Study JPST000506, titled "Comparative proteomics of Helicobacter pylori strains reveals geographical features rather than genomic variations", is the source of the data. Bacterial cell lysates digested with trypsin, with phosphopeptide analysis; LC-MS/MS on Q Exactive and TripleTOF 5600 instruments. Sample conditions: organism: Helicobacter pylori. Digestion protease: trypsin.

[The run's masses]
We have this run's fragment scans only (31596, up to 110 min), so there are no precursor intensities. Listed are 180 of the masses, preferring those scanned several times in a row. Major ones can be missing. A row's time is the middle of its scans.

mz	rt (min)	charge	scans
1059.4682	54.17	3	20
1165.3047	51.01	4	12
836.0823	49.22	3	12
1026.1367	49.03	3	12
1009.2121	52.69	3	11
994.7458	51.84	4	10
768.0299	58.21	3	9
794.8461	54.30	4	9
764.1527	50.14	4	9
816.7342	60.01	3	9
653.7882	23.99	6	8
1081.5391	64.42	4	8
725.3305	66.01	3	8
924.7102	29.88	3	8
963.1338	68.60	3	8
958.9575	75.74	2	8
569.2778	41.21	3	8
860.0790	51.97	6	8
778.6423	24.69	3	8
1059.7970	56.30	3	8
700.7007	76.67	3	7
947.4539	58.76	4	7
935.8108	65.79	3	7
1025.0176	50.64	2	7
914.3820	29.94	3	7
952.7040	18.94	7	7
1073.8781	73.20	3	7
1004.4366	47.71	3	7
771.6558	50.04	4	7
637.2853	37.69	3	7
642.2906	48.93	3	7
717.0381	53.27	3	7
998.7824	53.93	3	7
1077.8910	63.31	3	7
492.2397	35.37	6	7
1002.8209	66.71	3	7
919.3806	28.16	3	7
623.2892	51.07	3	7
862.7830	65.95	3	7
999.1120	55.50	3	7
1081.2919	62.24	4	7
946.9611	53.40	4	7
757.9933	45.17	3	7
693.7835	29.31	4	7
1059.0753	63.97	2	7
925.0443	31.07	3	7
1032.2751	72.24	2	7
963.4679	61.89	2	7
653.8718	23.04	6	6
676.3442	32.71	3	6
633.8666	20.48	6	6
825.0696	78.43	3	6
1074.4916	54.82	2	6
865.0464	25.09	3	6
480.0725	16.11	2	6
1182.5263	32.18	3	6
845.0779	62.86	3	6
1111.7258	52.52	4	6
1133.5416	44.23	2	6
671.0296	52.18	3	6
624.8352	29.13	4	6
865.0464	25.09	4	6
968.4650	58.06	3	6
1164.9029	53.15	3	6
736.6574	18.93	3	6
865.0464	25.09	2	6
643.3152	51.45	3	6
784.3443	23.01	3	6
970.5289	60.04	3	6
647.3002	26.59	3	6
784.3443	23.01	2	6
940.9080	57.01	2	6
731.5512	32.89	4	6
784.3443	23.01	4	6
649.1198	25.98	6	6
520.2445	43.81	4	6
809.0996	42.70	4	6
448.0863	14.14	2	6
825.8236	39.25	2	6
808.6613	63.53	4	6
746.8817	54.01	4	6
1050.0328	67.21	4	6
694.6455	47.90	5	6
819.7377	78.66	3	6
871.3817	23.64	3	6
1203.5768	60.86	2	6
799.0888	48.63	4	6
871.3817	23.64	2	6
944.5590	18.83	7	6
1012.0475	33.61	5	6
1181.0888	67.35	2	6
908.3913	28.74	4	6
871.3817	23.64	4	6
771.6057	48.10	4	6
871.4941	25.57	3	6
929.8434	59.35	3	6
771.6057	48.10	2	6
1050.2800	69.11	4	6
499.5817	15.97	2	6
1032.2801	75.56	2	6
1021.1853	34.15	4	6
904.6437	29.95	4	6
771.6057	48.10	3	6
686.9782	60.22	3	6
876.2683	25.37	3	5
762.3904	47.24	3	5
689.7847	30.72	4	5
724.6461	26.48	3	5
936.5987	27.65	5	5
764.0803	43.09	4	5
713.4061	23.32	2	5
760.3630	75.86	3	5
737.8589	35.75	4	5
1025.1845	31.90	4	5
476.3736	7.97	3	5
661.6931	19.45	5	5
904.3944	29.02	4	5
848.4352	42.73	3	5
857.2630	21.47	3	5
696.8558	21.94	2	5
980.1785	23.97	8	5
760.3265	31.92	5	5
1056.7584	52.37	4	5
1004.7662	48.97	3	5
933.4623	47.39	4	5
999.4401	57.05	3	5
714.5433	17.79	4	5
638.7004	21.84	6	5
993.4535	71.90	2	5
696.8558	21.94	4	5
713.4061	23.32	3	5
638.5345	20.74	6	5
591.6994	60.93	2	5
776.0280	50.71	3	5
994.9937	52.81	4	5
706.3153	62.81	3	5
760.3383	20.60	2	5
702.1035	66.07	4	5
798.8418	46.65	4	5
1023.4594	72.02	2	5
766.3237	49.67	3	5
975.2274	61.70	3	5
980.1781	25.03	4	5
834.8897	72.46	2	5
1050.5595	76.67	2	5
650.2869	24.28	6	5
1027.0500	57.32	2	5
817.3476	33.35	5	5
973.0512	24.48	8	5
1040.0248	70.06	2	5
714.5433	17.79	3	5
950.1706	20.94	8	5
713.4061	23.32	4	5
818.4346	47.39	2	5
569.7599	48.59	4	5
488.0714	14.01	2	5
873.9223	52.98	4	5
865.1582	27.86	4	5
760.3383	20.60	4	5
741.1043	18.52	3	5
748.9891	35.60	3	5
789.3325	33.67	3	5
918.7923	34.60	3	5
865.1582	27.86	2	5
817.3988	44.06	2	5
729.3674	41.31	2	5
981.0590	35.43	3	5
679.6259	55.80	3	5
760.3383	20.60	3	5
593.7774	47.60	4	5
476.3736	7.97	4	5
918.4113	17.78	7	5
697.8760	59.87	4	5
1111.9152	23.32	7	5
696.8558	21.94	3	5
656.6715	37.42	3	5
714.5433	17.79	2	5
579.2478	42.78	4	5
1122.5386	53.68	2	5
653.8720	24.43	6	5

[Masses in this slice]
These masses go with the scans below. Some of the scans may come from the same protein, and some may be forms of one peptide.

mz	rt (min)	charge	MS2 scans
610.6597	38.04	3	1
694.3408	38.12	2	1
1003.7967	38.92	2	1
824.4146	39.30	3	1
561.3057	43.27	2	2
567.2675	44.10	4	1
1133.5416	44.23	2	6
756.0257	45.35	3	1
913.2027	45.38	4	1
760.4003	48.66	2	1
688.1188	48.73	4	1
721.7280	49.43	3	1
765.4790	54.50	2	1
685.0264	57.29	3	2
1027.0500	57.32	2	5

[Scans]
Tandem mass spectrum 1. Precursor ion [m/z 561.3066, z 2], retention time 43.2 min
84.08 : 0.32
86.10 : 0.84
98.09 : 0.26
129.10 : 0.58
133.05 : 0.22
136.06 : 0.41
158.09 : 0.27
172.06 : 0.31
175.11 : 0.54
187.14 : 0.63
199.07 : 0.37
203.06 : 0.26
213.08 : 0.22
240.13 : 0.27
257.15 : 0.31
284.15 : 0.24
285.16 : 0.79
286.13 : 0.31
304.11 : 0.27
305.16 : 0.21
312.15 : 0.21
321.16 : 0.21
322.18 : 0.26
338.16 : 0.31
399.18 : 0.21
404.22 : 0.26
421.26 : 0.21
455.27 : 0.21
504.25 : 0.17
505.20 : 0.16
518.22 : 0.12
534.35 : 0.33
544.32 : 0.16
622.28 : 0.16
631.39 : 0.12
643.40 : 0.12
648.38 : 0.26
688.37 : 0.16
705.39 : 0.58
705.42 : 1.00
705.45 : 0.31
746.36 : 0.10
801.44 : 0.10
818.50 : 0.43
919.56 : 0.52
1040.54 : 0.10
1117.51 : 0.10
What it could be:
* SDTLGNLVFR (99%)
Explained peaks:
175.11  y1
322.18  y2
421.26  y3
534.35  y4
648.38  y5
705.39  y6
818.50  y7
919.56  y8
203.06  b2
304.11  b3
158.09  y1-NH3
305.16  y2-NH3
404.22  y3-NH3
688.37  y6-NH3
801.44  y7-NH3
399.18  b4-H2O
285.16  internal LGN
86.10  imm(L/I)

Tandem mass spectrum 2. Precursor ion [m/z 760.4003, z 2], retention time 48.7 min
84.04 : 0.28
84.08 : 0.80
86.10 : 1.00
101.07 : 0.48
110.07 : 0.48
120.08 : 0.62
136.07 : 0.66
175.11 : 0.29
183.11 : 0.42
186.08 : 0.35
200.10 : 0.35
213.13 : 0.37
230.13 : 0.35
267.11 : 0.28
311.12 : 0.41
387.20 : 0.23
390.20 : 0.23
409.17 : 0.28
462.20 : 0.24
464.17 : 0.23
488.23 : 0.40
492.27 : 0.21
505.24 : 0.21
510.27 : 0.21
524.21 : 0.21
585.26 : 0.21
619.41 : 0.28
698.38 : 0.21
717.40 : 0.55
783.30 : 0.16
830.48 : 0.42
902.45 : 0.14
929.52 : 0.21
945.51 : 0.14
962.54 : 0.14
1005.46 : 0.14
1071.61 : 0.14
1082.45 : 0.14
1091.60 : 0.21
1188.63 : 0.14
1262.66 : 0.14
What it could be:
* EAQFDVLLVDSAGR (60%)
* EAQFDVLIVDSAGR (30%)
The I/L forms fit the peaks equally well.
Explained peaks for the first candidate:
390.20  y4
505.24  y5
717.40  y7
830.48  y8
929.52  y9
488.23  y5-NH3
462.20  internal AQFD
86.10  imm(L/I)

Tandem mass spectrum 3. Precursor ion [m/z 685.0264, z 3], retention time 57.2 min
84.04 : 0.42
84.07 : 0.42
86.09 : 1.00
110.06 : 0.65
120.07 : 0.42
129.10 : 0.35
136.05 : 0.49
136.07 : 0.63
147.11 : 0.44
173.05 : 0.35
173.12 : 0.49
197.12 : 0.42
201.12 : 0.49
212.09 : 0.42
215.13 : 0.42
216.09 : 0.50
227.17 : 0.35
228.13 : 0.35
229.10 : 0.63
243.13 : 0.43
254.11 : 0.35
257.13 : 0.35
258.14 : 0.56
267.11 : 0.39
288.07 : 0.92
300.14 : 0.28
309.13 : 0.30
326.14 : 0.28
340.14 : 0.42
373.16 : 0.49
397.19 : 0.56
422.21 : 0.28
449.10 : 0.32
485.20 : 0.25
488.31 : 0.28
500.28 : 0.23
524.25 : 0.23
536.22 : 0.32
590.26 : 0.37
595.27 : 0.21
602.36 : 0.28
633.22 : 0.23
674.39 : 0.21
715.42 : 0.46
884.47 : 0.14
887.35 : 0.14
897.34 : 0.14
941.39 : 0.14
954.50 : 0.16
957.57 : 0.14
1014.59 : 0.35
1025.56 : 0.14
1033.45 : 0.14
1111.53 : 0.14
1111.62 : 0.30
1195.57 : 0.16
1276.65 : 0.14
What it could be:
* DGDLIELDAPNNALNVLEK (90%)
Explained peaks:
488.31  y4
602.36  y5
715.42  y6
1014.59  y9
1111.62  y10
288.07  b3
258.14  y2-H2O

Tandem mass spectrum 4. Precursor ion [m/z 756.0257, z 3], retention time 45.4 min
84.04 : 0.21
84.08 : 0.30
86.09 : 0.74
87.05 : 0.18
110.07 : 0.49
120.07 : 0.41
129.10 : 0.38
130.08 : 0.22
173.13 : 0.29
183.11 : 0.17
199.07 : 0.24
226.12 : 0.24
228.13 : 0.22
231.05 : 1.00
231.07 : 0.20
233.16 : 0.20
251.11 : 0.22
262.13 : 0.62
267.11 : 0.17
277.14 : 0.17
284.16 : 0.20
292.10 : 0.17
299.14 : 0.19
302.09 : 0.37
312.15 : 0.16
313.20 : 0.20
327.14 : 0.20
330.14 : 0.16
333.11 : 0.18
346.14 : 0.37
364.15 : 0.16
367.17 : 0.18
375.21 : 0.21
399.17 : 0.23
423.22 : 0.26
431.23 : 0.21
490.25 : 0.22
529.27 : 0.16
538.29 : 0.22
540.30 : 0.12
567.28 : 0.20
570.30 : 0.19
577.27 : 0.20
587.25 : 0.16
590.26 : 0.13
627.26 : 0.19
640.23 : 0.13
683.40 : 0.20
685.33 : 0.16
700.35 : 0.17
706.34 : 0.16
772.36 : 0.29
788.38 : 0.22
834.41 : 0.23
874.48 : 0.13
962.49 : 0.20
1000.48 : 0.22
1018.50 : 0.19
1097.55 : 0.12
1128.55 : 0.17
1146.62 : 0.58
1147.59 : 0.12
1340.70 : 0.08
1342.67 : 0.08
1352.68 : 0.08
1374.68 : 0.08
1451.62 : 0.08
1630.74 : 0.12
What it could be:
* DDAFESLNLDPSKQESDLDK (99%)
Explained peaks:
262.13  y2
375.21  y3
490.25  y4
577.27  y5
706.34  y6
834.41  y7
962.49  y8
1374.68  y12
1018.50  y18^2
231.05  b2
302.09  b3
130.08  y1-NH3
1128.55  y10-H2O
772.36  b14-NH3^2
346.14  internal FES-H2O
364.15  internal FES
84.04  imm(E-H2O)
84.08  imm(K-NH3)
86.09  imm(L/I)
87.05  imm(N)

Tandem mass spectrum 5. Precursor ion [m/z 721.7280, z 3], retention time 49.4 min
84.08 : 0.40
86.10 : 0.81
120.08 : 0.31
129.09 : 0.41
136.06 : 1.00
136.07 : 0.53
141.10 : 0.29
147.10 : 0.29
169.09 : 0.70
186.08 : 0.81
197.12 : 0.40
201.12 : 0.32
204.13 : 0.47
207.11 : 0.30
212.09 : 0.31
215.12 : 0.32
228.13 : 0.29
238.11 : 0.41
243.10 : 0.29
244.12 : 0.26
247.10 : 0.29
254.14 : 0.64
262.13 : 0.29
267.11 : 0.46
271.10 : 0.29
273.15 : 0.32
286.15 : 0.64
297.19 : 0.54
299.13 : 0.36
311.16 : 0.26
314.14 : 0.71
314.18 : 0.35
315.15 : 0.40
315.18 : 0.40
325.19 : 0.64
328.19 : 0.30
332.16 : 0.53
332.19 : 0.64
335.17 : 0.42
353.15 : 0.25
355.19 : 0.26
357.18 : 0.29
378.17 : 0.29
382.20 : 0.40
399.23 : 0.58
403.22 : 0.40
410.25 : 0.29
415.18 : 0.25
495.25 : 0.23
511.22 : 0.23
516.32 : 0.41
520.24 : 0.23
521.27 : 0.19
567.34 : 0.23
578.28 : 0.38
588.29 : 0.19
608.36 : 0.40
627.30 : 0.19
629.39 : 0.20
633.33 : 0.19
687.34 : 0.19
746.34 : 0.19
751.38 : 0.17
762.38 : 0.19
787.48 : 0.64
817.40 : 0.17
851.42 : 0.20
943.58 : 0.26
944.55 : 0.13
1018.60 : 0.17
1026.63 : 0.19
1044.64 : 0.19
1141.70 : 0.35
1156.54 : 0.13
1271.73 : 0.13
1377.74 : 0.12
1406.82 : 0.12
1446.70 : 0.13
What it could be:
* AGGAGIPAYYTPTGVGTLIAQGK (99%)
Explained peaks:
204.13  y2
332.19  y3
403.22  y4
516.32  y5
629.39  y6
787.48  y8
943.58  y10
1044.64  y11
1141.70  y12
186.08  b3
314.14  b5
314.18  y3-H2O
1026.63  y11-H2O
286.15  a5
332.16  internal PAY
355.19  internal PTGV
357.18  internal TPTG
86.10  imm(L/I)
136.07  imm(Y)

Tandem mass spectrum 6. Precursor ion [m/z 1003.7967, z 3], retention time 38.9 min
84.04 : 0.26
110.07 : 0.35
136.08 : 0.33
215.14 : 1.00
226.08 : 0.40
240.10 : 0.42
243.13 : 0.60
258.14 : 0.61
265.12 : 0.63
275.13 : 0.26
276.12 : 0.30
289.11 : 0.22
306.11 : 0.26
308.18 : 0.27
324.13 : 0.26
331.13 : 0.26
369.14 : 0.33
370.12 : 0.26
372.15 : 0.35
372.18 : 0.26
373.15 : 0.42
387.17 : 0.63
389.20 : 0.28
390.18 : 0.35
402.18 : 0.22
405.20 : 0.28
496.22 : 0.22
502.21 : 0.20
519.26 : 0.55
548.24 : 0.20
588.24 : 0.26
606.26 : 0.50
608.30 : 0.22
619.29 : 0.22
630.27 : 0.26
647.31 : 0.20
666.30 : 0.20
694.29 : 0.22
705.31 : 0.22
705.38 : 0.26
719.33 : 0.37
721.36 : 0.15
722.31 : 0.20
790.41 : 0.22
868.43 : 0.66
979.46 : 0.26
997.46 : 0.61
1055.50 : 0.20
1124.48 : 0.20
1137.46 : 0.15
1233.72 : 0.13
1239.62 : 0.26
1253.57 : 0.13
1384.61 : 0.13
What it could be:
* ELM(ox)QEEIVHADENSEEIEYVSNEEK (90%)
Explained peaks:
405.20  y3
519.26  y4
606.26  y5
705.38  y6
868.43  y7
997.46  y8
1239.62  y10
243.13  b2
390.18  b3
258.14  y2-H2O
387.17  y3-H2O
502.21  y4-NH3
979.46  y8-H2O
719.33  y12-H2O^2
372.15  b3-H2O
630.27  b5-NH3
647.31  b11-H2O^2
215.14  a2
308.18  internal VHA
324.13  internal HAD
331.13  internal ENS
372.18  internal EEI
389.20  internal LM(ox)Q
84.04  imm(E-H2O)
110.07  imm(H)
136.08  imm(Y)

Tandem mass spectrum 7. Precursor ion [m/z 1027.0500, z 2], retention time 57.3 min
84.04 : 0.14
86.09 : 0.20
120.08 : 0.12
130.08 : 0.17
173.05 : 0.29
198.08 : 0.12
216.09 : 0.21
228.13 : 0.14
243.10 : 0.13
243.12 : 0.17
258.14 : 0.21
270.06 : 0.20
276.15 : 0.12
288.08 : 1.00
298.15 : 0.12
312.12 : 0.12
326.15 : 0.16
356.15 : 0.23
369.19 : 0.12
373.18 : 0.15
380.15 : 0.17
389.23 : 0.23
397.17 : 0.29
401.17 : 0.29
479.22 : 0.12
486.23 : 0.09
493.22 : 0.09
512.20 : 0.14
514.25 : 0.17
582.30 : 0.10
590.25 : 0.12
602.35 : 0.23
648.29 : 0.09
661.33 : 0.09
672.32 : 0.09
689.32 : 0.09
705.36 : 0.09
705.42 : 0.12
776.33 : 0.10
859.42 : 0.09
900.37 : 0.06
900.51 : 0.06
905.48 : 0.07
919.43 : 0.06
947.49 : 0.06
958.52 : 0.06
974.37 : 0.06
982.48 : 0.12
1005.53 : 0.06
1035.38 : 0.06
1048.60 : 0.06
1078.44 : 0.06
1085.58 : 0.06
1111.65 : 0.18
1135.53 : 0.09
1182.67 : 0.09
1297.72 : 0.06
Same neutral mass as scan 3, at another charge and at about the same time. Shared peaks include scan 3's b3, y5 and y10.
What it could be:
* DGDLIELDAPNNALNVLEK (99%)
Explained peaks:
276.15  y2
389.23  y3
602.35  y5
900.51  y8
1111.65  y10
1182.67  y11
1297.72  y12
288.08  b3
401.17  b4
514.25  b5
258.14  y2-H2O
270.06  b3-H2O
1135.53  b11-H2O
326.15  internal PNN

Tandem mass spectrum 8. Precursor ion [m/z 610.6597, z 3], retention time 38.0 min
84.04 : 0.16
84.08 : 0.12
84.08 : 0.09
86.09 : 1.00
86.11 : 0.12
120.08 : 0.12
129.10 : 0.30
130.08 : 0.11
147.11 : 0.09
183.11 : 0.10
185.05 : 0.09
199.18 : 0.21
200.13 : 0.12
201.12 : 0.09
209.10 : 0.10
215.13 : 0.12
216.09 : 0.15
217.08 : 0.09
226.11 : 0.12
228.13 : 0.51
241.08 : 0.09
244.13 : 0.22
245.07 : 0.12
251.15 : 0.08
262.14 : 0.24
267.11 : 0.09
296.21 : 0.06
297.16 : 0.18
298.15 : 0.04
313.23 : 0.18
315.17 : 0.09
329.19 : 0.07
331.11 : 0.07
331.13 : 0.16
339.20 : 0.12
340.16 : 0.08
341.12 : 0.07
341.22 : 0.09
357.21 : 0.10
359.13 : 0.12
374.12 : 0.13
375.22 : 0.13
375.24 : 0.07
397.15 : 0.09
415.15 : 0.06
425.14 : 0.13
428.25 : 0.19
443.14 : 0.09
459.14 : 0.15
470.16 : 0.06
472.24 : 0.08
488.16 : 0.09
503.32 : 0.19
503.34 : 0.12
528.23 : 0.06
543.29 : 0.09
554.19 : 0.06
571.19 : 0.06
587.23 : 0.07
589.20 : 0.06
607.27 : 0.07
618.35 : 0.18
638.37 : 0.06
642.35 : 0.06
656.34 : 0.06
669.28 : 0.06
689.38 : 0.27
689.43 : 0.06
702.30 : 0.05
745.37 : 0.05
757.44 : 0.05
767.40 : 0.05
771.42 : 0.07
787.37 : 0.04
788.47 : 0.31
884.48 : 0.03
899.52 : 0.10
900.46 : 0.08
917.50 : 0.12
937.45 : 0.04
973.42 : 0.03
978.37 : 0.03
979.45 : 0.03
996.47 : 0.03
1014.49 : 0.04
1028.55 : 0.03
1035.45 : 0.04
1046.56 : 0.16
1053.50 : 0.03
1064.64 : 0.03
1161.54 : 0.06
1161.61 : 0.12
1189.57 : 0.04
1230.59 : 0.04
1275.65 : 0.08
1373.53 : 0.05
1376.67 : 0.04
What it could be:
* GGLILTNDEEIATKIDK (90%)
Explained peaks:
147.11  y1
262.14  y2
375.22  y3
503.32  y4
788.47  y7
917.50  y8
1046.56  y9
1161.61  y10
1275.65  y11
1376.67  y12
745.37  y13^2
228.13  b3
341.22  b4
129.10  y1-H2O
130.08  y1-NH3
244.13  y2-H2O
357.21  y3-H2O
329.19  y6-H2O^2
899.52  y8-H2O
900.46  y8-NH3
1028.55  y9-H2O
767.40  b8-NH3
200.13  a3
313.23  a4
374.12  internal DEE
488.16  internal NDEE
84.04  imm(E-H2O)
86.09  imm(L/I)

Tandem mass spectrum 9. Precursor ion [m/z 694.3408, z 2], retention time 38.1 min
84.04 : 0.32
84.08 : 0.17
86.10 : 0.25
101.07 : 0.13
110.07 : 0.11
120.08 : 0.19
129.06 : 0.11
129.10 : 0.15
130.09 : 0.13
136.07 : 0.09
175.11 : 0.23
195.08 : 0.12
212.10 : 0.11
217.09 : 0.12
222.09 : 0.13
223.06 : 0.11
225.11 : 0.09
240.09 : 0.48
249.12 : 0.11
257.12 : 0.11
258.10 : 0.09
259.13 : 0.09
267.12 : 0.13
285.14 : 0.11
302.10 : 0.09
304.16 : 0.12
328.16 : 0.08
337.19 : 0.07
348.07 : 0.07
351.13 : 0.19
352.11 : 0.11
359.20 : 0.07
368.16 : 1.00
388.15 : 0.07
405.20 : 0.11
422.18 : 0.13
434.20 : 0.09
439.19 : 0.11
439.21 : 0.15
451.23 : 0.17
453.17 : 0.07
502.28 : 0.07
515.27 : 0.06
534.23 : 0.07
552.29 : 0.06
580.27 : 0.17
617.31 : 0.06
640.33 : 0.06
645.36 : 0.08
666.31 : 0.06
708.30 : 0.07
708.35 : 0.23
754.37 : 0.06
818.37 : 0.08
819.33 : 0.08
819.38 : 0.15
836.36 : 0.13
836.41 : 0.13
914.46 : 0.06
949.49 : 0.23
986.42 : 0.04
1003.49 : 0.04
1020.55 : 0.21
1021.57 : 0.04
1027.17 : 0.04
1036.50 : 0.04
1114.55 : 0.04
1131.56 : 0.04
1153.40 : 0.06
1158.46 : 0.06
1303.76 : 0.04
What it could be:
* (pyro)-QQQALQQEFER (99%)
Explained peaks:
175.11  y1
304.16  y2
451.23  y3
580.27  y4
708.35  y5
836.41  y6
949.49  y7
1020.55  y8
240.09  b2
368.16  b3
439.19  b4
552.29  b5
434.20  y3-NH3
818.37  y6-H2O
819.38  y6-NH3
1003.49  y8-NH3
1131.56  y9-NH3
222.09  b2-H2O
223.06  b2-NH3
351.13  b3-NH3
422.18  b4-NH3
84.04  a1
212.10  a2
328.16  internal QQA
534.23  internal QEFE
86.10  imm(L/I)
120.08  imm(F)

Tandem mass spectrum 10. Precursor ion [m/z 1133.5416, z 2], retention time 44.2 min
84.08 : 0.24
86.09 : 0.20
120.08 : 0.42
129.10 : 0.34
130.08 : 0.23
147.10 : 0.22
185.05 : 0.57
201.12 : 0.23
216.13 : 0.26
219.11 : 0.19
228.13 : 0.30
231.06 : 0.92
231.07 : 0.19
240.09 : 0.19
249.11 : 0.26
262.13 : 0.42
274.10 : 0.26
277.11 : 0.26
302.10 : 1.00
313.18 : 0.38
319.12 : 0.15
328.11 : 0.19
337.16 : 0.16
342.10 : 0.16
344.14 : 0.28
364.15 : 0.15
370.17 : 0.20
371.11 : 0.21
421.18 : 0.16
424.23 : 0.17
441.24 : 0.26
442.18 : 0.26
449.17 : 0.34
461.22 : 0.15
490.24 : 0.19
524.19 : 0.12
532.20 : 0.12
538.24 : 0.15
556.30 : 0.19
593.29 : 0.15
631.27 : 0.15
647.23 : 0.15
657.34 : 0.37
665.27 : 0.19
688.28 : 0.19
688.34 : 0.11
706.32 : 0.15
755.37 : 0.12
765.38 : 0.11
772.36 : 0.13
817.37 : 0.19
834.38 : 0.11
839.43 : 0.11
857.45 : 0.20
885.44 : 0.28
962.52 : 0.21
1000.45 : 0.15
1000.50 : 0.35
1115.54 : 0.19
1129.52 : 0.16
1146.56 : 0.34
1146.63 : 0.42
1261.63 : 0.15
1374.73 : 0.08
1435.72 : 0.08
Same neutral mass as scan 4, at another charge. The peaks in common include scan 4's b2, b3, y2, y4 and y8.
What it could be:
* DDAFESLNLDPSKQESDLDK (99%)
Explained peaks:
262.13  y2
490.24  y4
706.32  y6
834.38  y7
962.52  y8
1146.56  y10
1261.63  y11
1374.73  y12
231.06  b2
302.10  b3
449.17  b4
665.27  b6
130.08  y1-NH3
817.37  y7-NH3
1129.52  y10-NH3
647.23  b6-H2O
772.36  b14-NH3^2
274.10  a3
421.18  a4
364.15  internal FES
441.24  internal PSKQ
120.08  imm(F)

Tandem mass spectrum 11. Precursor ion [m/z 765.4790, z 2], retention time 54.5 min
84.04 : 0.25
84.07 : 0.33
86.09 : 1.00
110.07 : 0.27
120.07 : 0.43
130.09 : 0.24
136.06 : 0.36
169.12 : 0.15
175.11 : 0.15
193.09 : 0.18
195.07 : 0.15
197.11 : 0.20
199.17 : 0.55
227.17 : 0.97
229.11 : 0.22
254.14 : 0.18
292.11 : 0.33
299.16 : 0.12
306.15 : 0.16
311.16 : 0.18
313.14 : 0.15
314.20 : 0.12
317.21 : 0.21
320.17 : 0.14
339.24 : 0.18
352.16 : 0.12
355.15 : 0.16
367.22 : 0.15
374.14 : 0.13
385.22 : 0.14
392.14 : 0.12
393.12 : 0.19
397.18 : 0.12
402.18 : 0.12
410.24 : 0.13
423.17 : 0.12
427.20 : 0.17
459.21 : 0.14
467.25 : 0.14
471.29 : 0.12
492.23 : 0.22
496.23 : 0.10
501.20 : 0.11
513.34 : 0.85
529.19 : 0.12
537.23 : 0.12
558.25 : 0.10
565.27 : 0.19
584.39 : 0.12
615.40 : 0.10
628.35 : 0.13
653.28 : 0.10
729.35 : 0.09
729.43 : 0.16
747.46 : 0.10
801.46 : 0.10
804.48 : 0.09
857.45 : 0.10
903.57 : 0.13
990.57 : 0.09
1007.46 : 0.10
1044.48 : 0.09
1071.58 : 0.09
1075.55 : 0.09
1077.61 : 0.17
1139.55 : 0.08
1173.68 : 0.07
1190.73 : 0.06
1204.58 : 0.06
What it could be:
* LLLLSSVGYAPVGLK (99%)
Explained peaks:
317.21  y3
513.34  y5
584.39  y6
747.46  y7
804.48  y8
903.57  y9
990.57  y10
1077.61  y11
1190.73  y12
227.17  b2
130.09  y1-NH3
1173.68  y12-NH3
320.17  internal VGY

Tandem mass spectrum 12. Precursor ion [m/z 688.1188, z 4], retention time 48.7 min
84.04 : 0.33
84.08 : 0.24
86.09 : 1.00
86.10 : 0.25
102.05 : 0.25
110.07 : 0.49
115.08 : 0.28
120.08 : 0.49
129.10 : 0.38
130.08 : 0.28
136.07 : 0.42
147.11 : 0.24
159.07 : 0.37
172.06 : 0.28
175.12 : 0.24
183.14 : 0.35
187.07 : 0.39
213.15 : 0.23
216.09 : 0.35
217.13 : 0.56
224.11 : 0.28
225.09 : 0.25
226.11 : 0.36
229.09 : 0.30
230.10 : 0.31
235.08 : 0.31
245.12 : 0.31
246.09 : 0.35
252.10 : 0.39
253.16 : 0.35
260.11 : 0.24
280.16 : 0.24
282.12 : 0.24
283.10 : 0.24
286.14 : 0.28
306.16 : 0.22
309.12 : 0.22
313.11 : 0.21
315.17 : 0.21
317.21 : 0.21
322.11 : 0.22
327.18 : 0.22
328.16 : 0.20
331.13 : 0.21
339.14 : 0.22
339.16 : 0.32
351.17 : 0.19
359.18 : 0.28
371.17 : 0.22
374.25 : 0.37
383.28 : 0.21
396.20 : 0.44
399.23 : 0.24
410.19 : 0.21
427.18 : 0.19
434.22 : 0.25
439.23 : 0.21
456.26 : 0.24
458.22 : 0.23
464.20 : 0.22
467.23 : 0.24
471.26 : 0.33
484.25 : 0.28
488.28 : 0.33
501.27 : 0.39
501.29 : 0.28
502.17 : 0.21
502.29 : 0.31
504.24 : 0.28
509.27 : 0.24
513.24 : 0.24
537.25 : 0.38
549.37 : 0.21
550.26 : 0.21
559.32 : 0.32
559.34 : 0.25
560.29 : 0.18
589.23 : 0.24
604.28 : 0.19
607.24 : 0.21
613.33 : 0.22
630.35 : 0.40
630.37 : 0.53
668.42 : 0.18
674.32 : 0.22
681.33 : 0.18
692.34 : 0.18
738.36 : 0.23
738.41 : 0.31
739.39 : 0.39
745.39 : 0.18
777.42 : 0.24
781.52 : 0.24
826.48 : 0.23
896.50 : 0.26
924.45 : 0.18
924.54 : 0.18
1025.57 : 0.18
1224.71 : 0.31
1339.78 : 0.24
What it could be:
* DAINHSLNTDILRPVSEPFAANGGLK (90%)
Explained peaks:
317.21  y3
374.25  y4
488.28  y5
559.32  y6
280.16  y6^2
630.35  y7
777.42  y8
187.07  b2
471.26  y5-NH3
613.33  y7-NH3
84.08  imm(K-NH3)
102.05  imm(E)

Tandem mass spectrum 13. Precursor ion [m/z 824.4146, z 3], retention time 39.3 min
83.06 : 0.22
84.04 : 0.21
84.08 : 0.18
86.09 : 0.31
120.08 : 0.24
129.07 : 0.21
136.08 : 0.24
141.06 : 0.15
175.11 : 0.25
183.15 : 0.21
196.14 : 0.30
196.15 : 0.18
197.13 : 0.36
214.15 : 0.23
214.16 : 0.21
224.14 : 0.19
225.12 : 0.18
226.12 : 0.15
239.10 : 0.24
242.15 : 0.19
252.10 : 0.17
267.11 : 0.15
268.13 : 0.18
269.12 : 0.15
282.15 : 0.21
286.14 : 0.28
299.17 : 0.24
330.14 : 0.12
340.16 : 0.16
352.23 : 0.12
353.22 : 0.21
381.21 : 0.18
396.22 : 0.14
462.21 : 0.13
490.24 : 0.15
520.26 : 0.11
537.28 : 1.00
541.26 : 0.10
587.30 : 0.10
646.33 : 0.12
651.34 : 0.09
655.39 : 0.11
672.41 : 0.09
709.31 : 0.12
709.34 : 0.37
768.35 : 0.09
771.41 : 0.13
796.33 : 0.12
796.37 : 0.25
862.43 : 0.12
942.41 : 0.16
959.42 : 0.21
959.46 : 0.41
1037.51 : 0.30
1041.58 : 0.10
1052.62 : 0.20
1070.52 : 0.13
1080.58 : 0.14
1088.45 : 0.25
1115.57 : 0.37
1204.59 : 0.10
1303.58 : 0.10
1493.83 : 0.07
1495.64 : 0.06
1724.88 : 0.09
What it could be:
* QLGVFGERPIANTEYSGDYAQR (90%)
Explained peaks:
175.11  y1
537.28  y4
709.31  y6
796.37  y7
959.42  y8
1088.45  y9
1303.58  y11
1037.51  y18^2
1115.57  y20^2
242.15  b2
299.17  b3
286.14  y2-NH3
520.26  y4-NH3
942.41  y8-NH3
862.43  y15-NH3^2
224.14  b2-H2O
225.12  b2-NH3
282.15  b3-NH3
381.21  b4-NH3
1080.58  b10-NH3
959.46  b18-NH3^2
214.16  a2
396.22  internal PIAN
490.24  internal FGER
84.04  imm(E-H2O)
86.09  imm(L/I)
120.08  imm(F)
136.08  imm(Y)

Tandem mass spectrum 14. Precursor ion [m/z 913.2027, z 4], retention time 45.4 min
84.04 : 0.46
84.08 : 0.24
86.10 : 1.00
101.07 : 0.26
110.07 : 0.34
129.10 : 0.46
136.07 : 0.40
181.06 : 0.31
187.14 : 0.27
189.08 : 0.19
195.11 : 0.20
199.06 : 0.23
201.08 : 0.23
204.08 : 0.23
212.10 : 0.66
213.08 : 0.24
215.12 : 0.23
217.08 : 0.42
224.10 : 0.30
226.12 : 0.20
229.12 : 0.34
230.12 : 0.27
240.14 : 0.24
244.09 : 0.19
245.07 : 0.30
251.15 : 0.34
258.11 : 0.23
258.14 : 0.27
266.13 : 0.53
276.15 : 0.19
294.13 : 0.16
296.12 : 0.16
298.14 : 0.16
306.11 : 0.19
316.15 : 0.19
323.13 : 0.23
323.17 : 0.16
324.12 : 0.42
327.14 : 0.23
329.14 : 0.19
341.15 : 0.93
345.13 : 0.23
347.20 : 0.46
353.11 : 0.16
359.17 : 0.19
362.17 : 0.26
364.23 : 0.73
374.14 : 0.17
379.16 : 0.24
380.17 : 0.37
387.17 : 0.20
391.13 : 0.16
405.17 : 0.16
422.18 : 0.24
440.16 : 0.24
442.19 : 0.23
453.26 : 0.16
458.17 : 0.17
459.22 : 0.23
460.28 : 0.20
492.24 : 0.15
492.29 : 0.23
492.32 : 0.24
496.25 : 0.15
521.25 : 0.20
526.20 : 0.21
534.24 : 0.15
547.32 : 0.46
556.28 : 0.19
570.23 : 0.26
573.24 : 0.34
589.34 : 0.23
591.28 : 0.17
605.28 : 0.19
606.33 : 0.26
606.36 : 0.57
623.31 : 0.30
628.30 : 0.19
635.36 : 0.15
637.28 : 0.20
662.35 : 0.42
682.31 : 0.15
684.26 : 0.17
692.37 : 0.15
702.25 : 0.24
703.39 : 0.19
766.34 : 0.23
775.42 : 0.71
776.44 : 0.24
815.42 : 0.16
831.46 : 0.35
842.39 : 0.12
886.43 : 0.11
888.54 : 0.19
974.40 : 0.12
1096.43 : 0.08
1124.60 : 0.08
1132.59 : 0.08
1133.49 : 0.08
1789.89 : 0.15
What it could be:
* IIHQNPQPNETQETITSEPSGSEDEILDSLAEK (90%)
Explained peaks:
276.15  y2
347.20  y3
460.28  y4
547.32  y5
662.35  y6
775.42  y7
888.54  y8
1132.59  y10
364.23  b3
492.29  b4
606.33  b5
703.39  b6
831.46  b7
258.14  y2-H2O
323.17  y6-NH3^2
628.30  b11-NH3^2
298.14  internal LDS-H2O
316.15  internal LDS
341.15  internal PNE
380.17  internal HQN
442.19  internal PNET
84.04  imm(E-H2O)
86.10  imm(L/I)
101.07  imm(Q)
110.07  imm(H)

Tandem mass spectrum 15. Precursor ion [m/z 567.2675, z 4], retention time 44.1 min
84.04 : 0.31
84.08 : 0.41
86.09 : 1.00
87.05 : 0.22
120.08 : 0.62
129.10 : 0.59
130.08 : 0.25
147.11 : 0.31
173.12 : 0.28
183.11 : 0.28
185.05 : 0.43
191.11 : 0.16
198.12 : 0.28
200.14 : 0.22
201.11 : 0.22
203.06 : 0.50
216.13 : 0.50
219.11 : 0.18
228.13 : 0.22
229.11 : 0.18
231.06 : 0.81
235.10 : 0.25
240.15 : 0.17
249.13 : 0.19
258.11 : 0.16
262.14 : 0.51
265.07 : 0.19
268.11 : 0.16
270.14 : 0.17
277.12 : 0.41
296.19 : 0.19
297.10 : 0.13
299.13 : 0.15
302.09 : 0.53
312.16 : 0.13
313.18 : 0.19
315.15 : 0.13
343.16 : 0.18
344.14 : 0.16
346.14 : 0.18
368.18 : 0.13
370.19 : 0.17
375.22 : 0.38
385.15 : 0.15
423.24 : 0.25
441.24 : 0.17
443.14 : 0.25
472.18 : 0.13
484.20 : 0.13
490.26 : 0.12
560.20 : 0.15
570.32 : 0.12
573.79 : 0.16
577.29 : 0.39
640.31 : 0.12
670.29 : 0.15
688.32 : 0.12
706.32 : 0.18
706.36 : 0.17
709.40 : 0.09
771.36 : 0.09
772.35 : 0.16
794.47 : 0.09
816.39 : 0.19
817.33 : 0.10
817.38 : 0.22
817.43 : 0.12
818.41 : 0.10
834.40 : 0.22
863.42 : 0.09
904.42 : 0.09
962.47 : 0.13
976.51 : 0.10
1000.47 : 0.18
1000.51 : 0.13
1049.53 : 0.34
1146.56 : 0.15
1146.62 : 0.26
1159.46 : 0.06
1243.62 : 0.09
The same neutral mass as scan 4, at another charge. Shared peaks include scan 4's b2, b3, y2, y4, y5 and y7.
What it could be:
* DDAFESLNLDPSKQESDLDK (99%)
Explained peaks:
147.11  y1
262.14  y2
375.22  y3
490.26  y4
577.29  y5
706.32  y6
834.40  y7
962.47  y8
1049.53  y9
1146.56  y10
573.79  y10^2
231.06  b2
302.09  b3
130.08  y1-NH3
688.32  y6-H2O
816.39  y7-H2O
817.38  y7-NH3
1243.62  y11-H2O
560.20  b5-H2O
772.35  b14-NH3^2
203.06  a2
313.18  internal PSK
343.16  internal NLD
84.04  imm(E-H2O)
84.08  imm(K-NH3)
86.09  imm(L/I)
87.05  imm(N)

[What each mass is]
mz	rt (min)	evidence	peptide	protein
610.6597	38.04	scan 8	GGLILTNDEEIATKIDK	a variant or close relative of glyA
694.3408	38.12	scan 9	(pyro)-QQQALQQEFER	Sodium:calcium antiporter (A0ABD7CBC3)
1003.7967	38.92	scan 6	ELM(ox)QEEIVHADENSEEIEYVSNEEK	a variant or close relative of rpsB
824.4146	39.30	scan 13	QLGVFGERPIANTEYSGDYAQR	rpoA
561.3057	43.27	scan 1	SDTLGNLVFR	scoA
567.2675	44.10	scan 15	DDAFESLNLDPSKQESDLDK	SPOR domain-containing protein (A0A7K1NY59)
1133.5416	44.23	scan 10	DDAFESLNLDPSKQESDLDK	SPOR domain-containing protein (A0A7K1NY59)
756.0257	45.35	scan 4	DDAFESLNLDPSKQESDLDK	SPOR domain-containing protein (A0A7K1NY59)
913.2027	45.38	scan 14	IIHQNPQPNETQETITSEPSGSEDEILDSLAEK	a variant or close relative of atpG
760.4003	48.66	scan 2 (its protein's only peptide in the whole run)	EAQFDVLLVDSAGR (I or L uncertain)	ffh (rests on one peptide)
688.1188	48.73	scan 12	DAINHSLNTDILRPVSEPFAANGGLK	a variant or close relative of edd
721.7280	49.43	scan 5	AGGAGIPAYYTPTGVGTLIAQGK	scoA
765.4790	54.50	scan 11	LLLLSSVGYAPVGLK	rpoA
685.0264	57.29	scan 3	DGDLIELDAPNNALNVLEK	edd
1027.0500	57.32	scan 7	DGDLIELDAPNNALNVLEK	edd

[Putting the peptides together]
- Scans 1 and 5: 2 peptides of Succinyl-CoA:3-ketoacid coenzyme A transferase subunit A (scoA, P56006). These scans cover residues 109-131 and 159-168 of its 232 residues.
- Scans 3, 7 and 12: 2 peptides of Phosphogluconate dehydratase (edd, P56111) or of its close relatives.
- Scans 11 and 13: 2 peptides of DNA-directed RNA polymerase subunit alpha (rpoA, Q9ZJT5). These scans cover residues 46-60 and 230-251 of its 344 residues.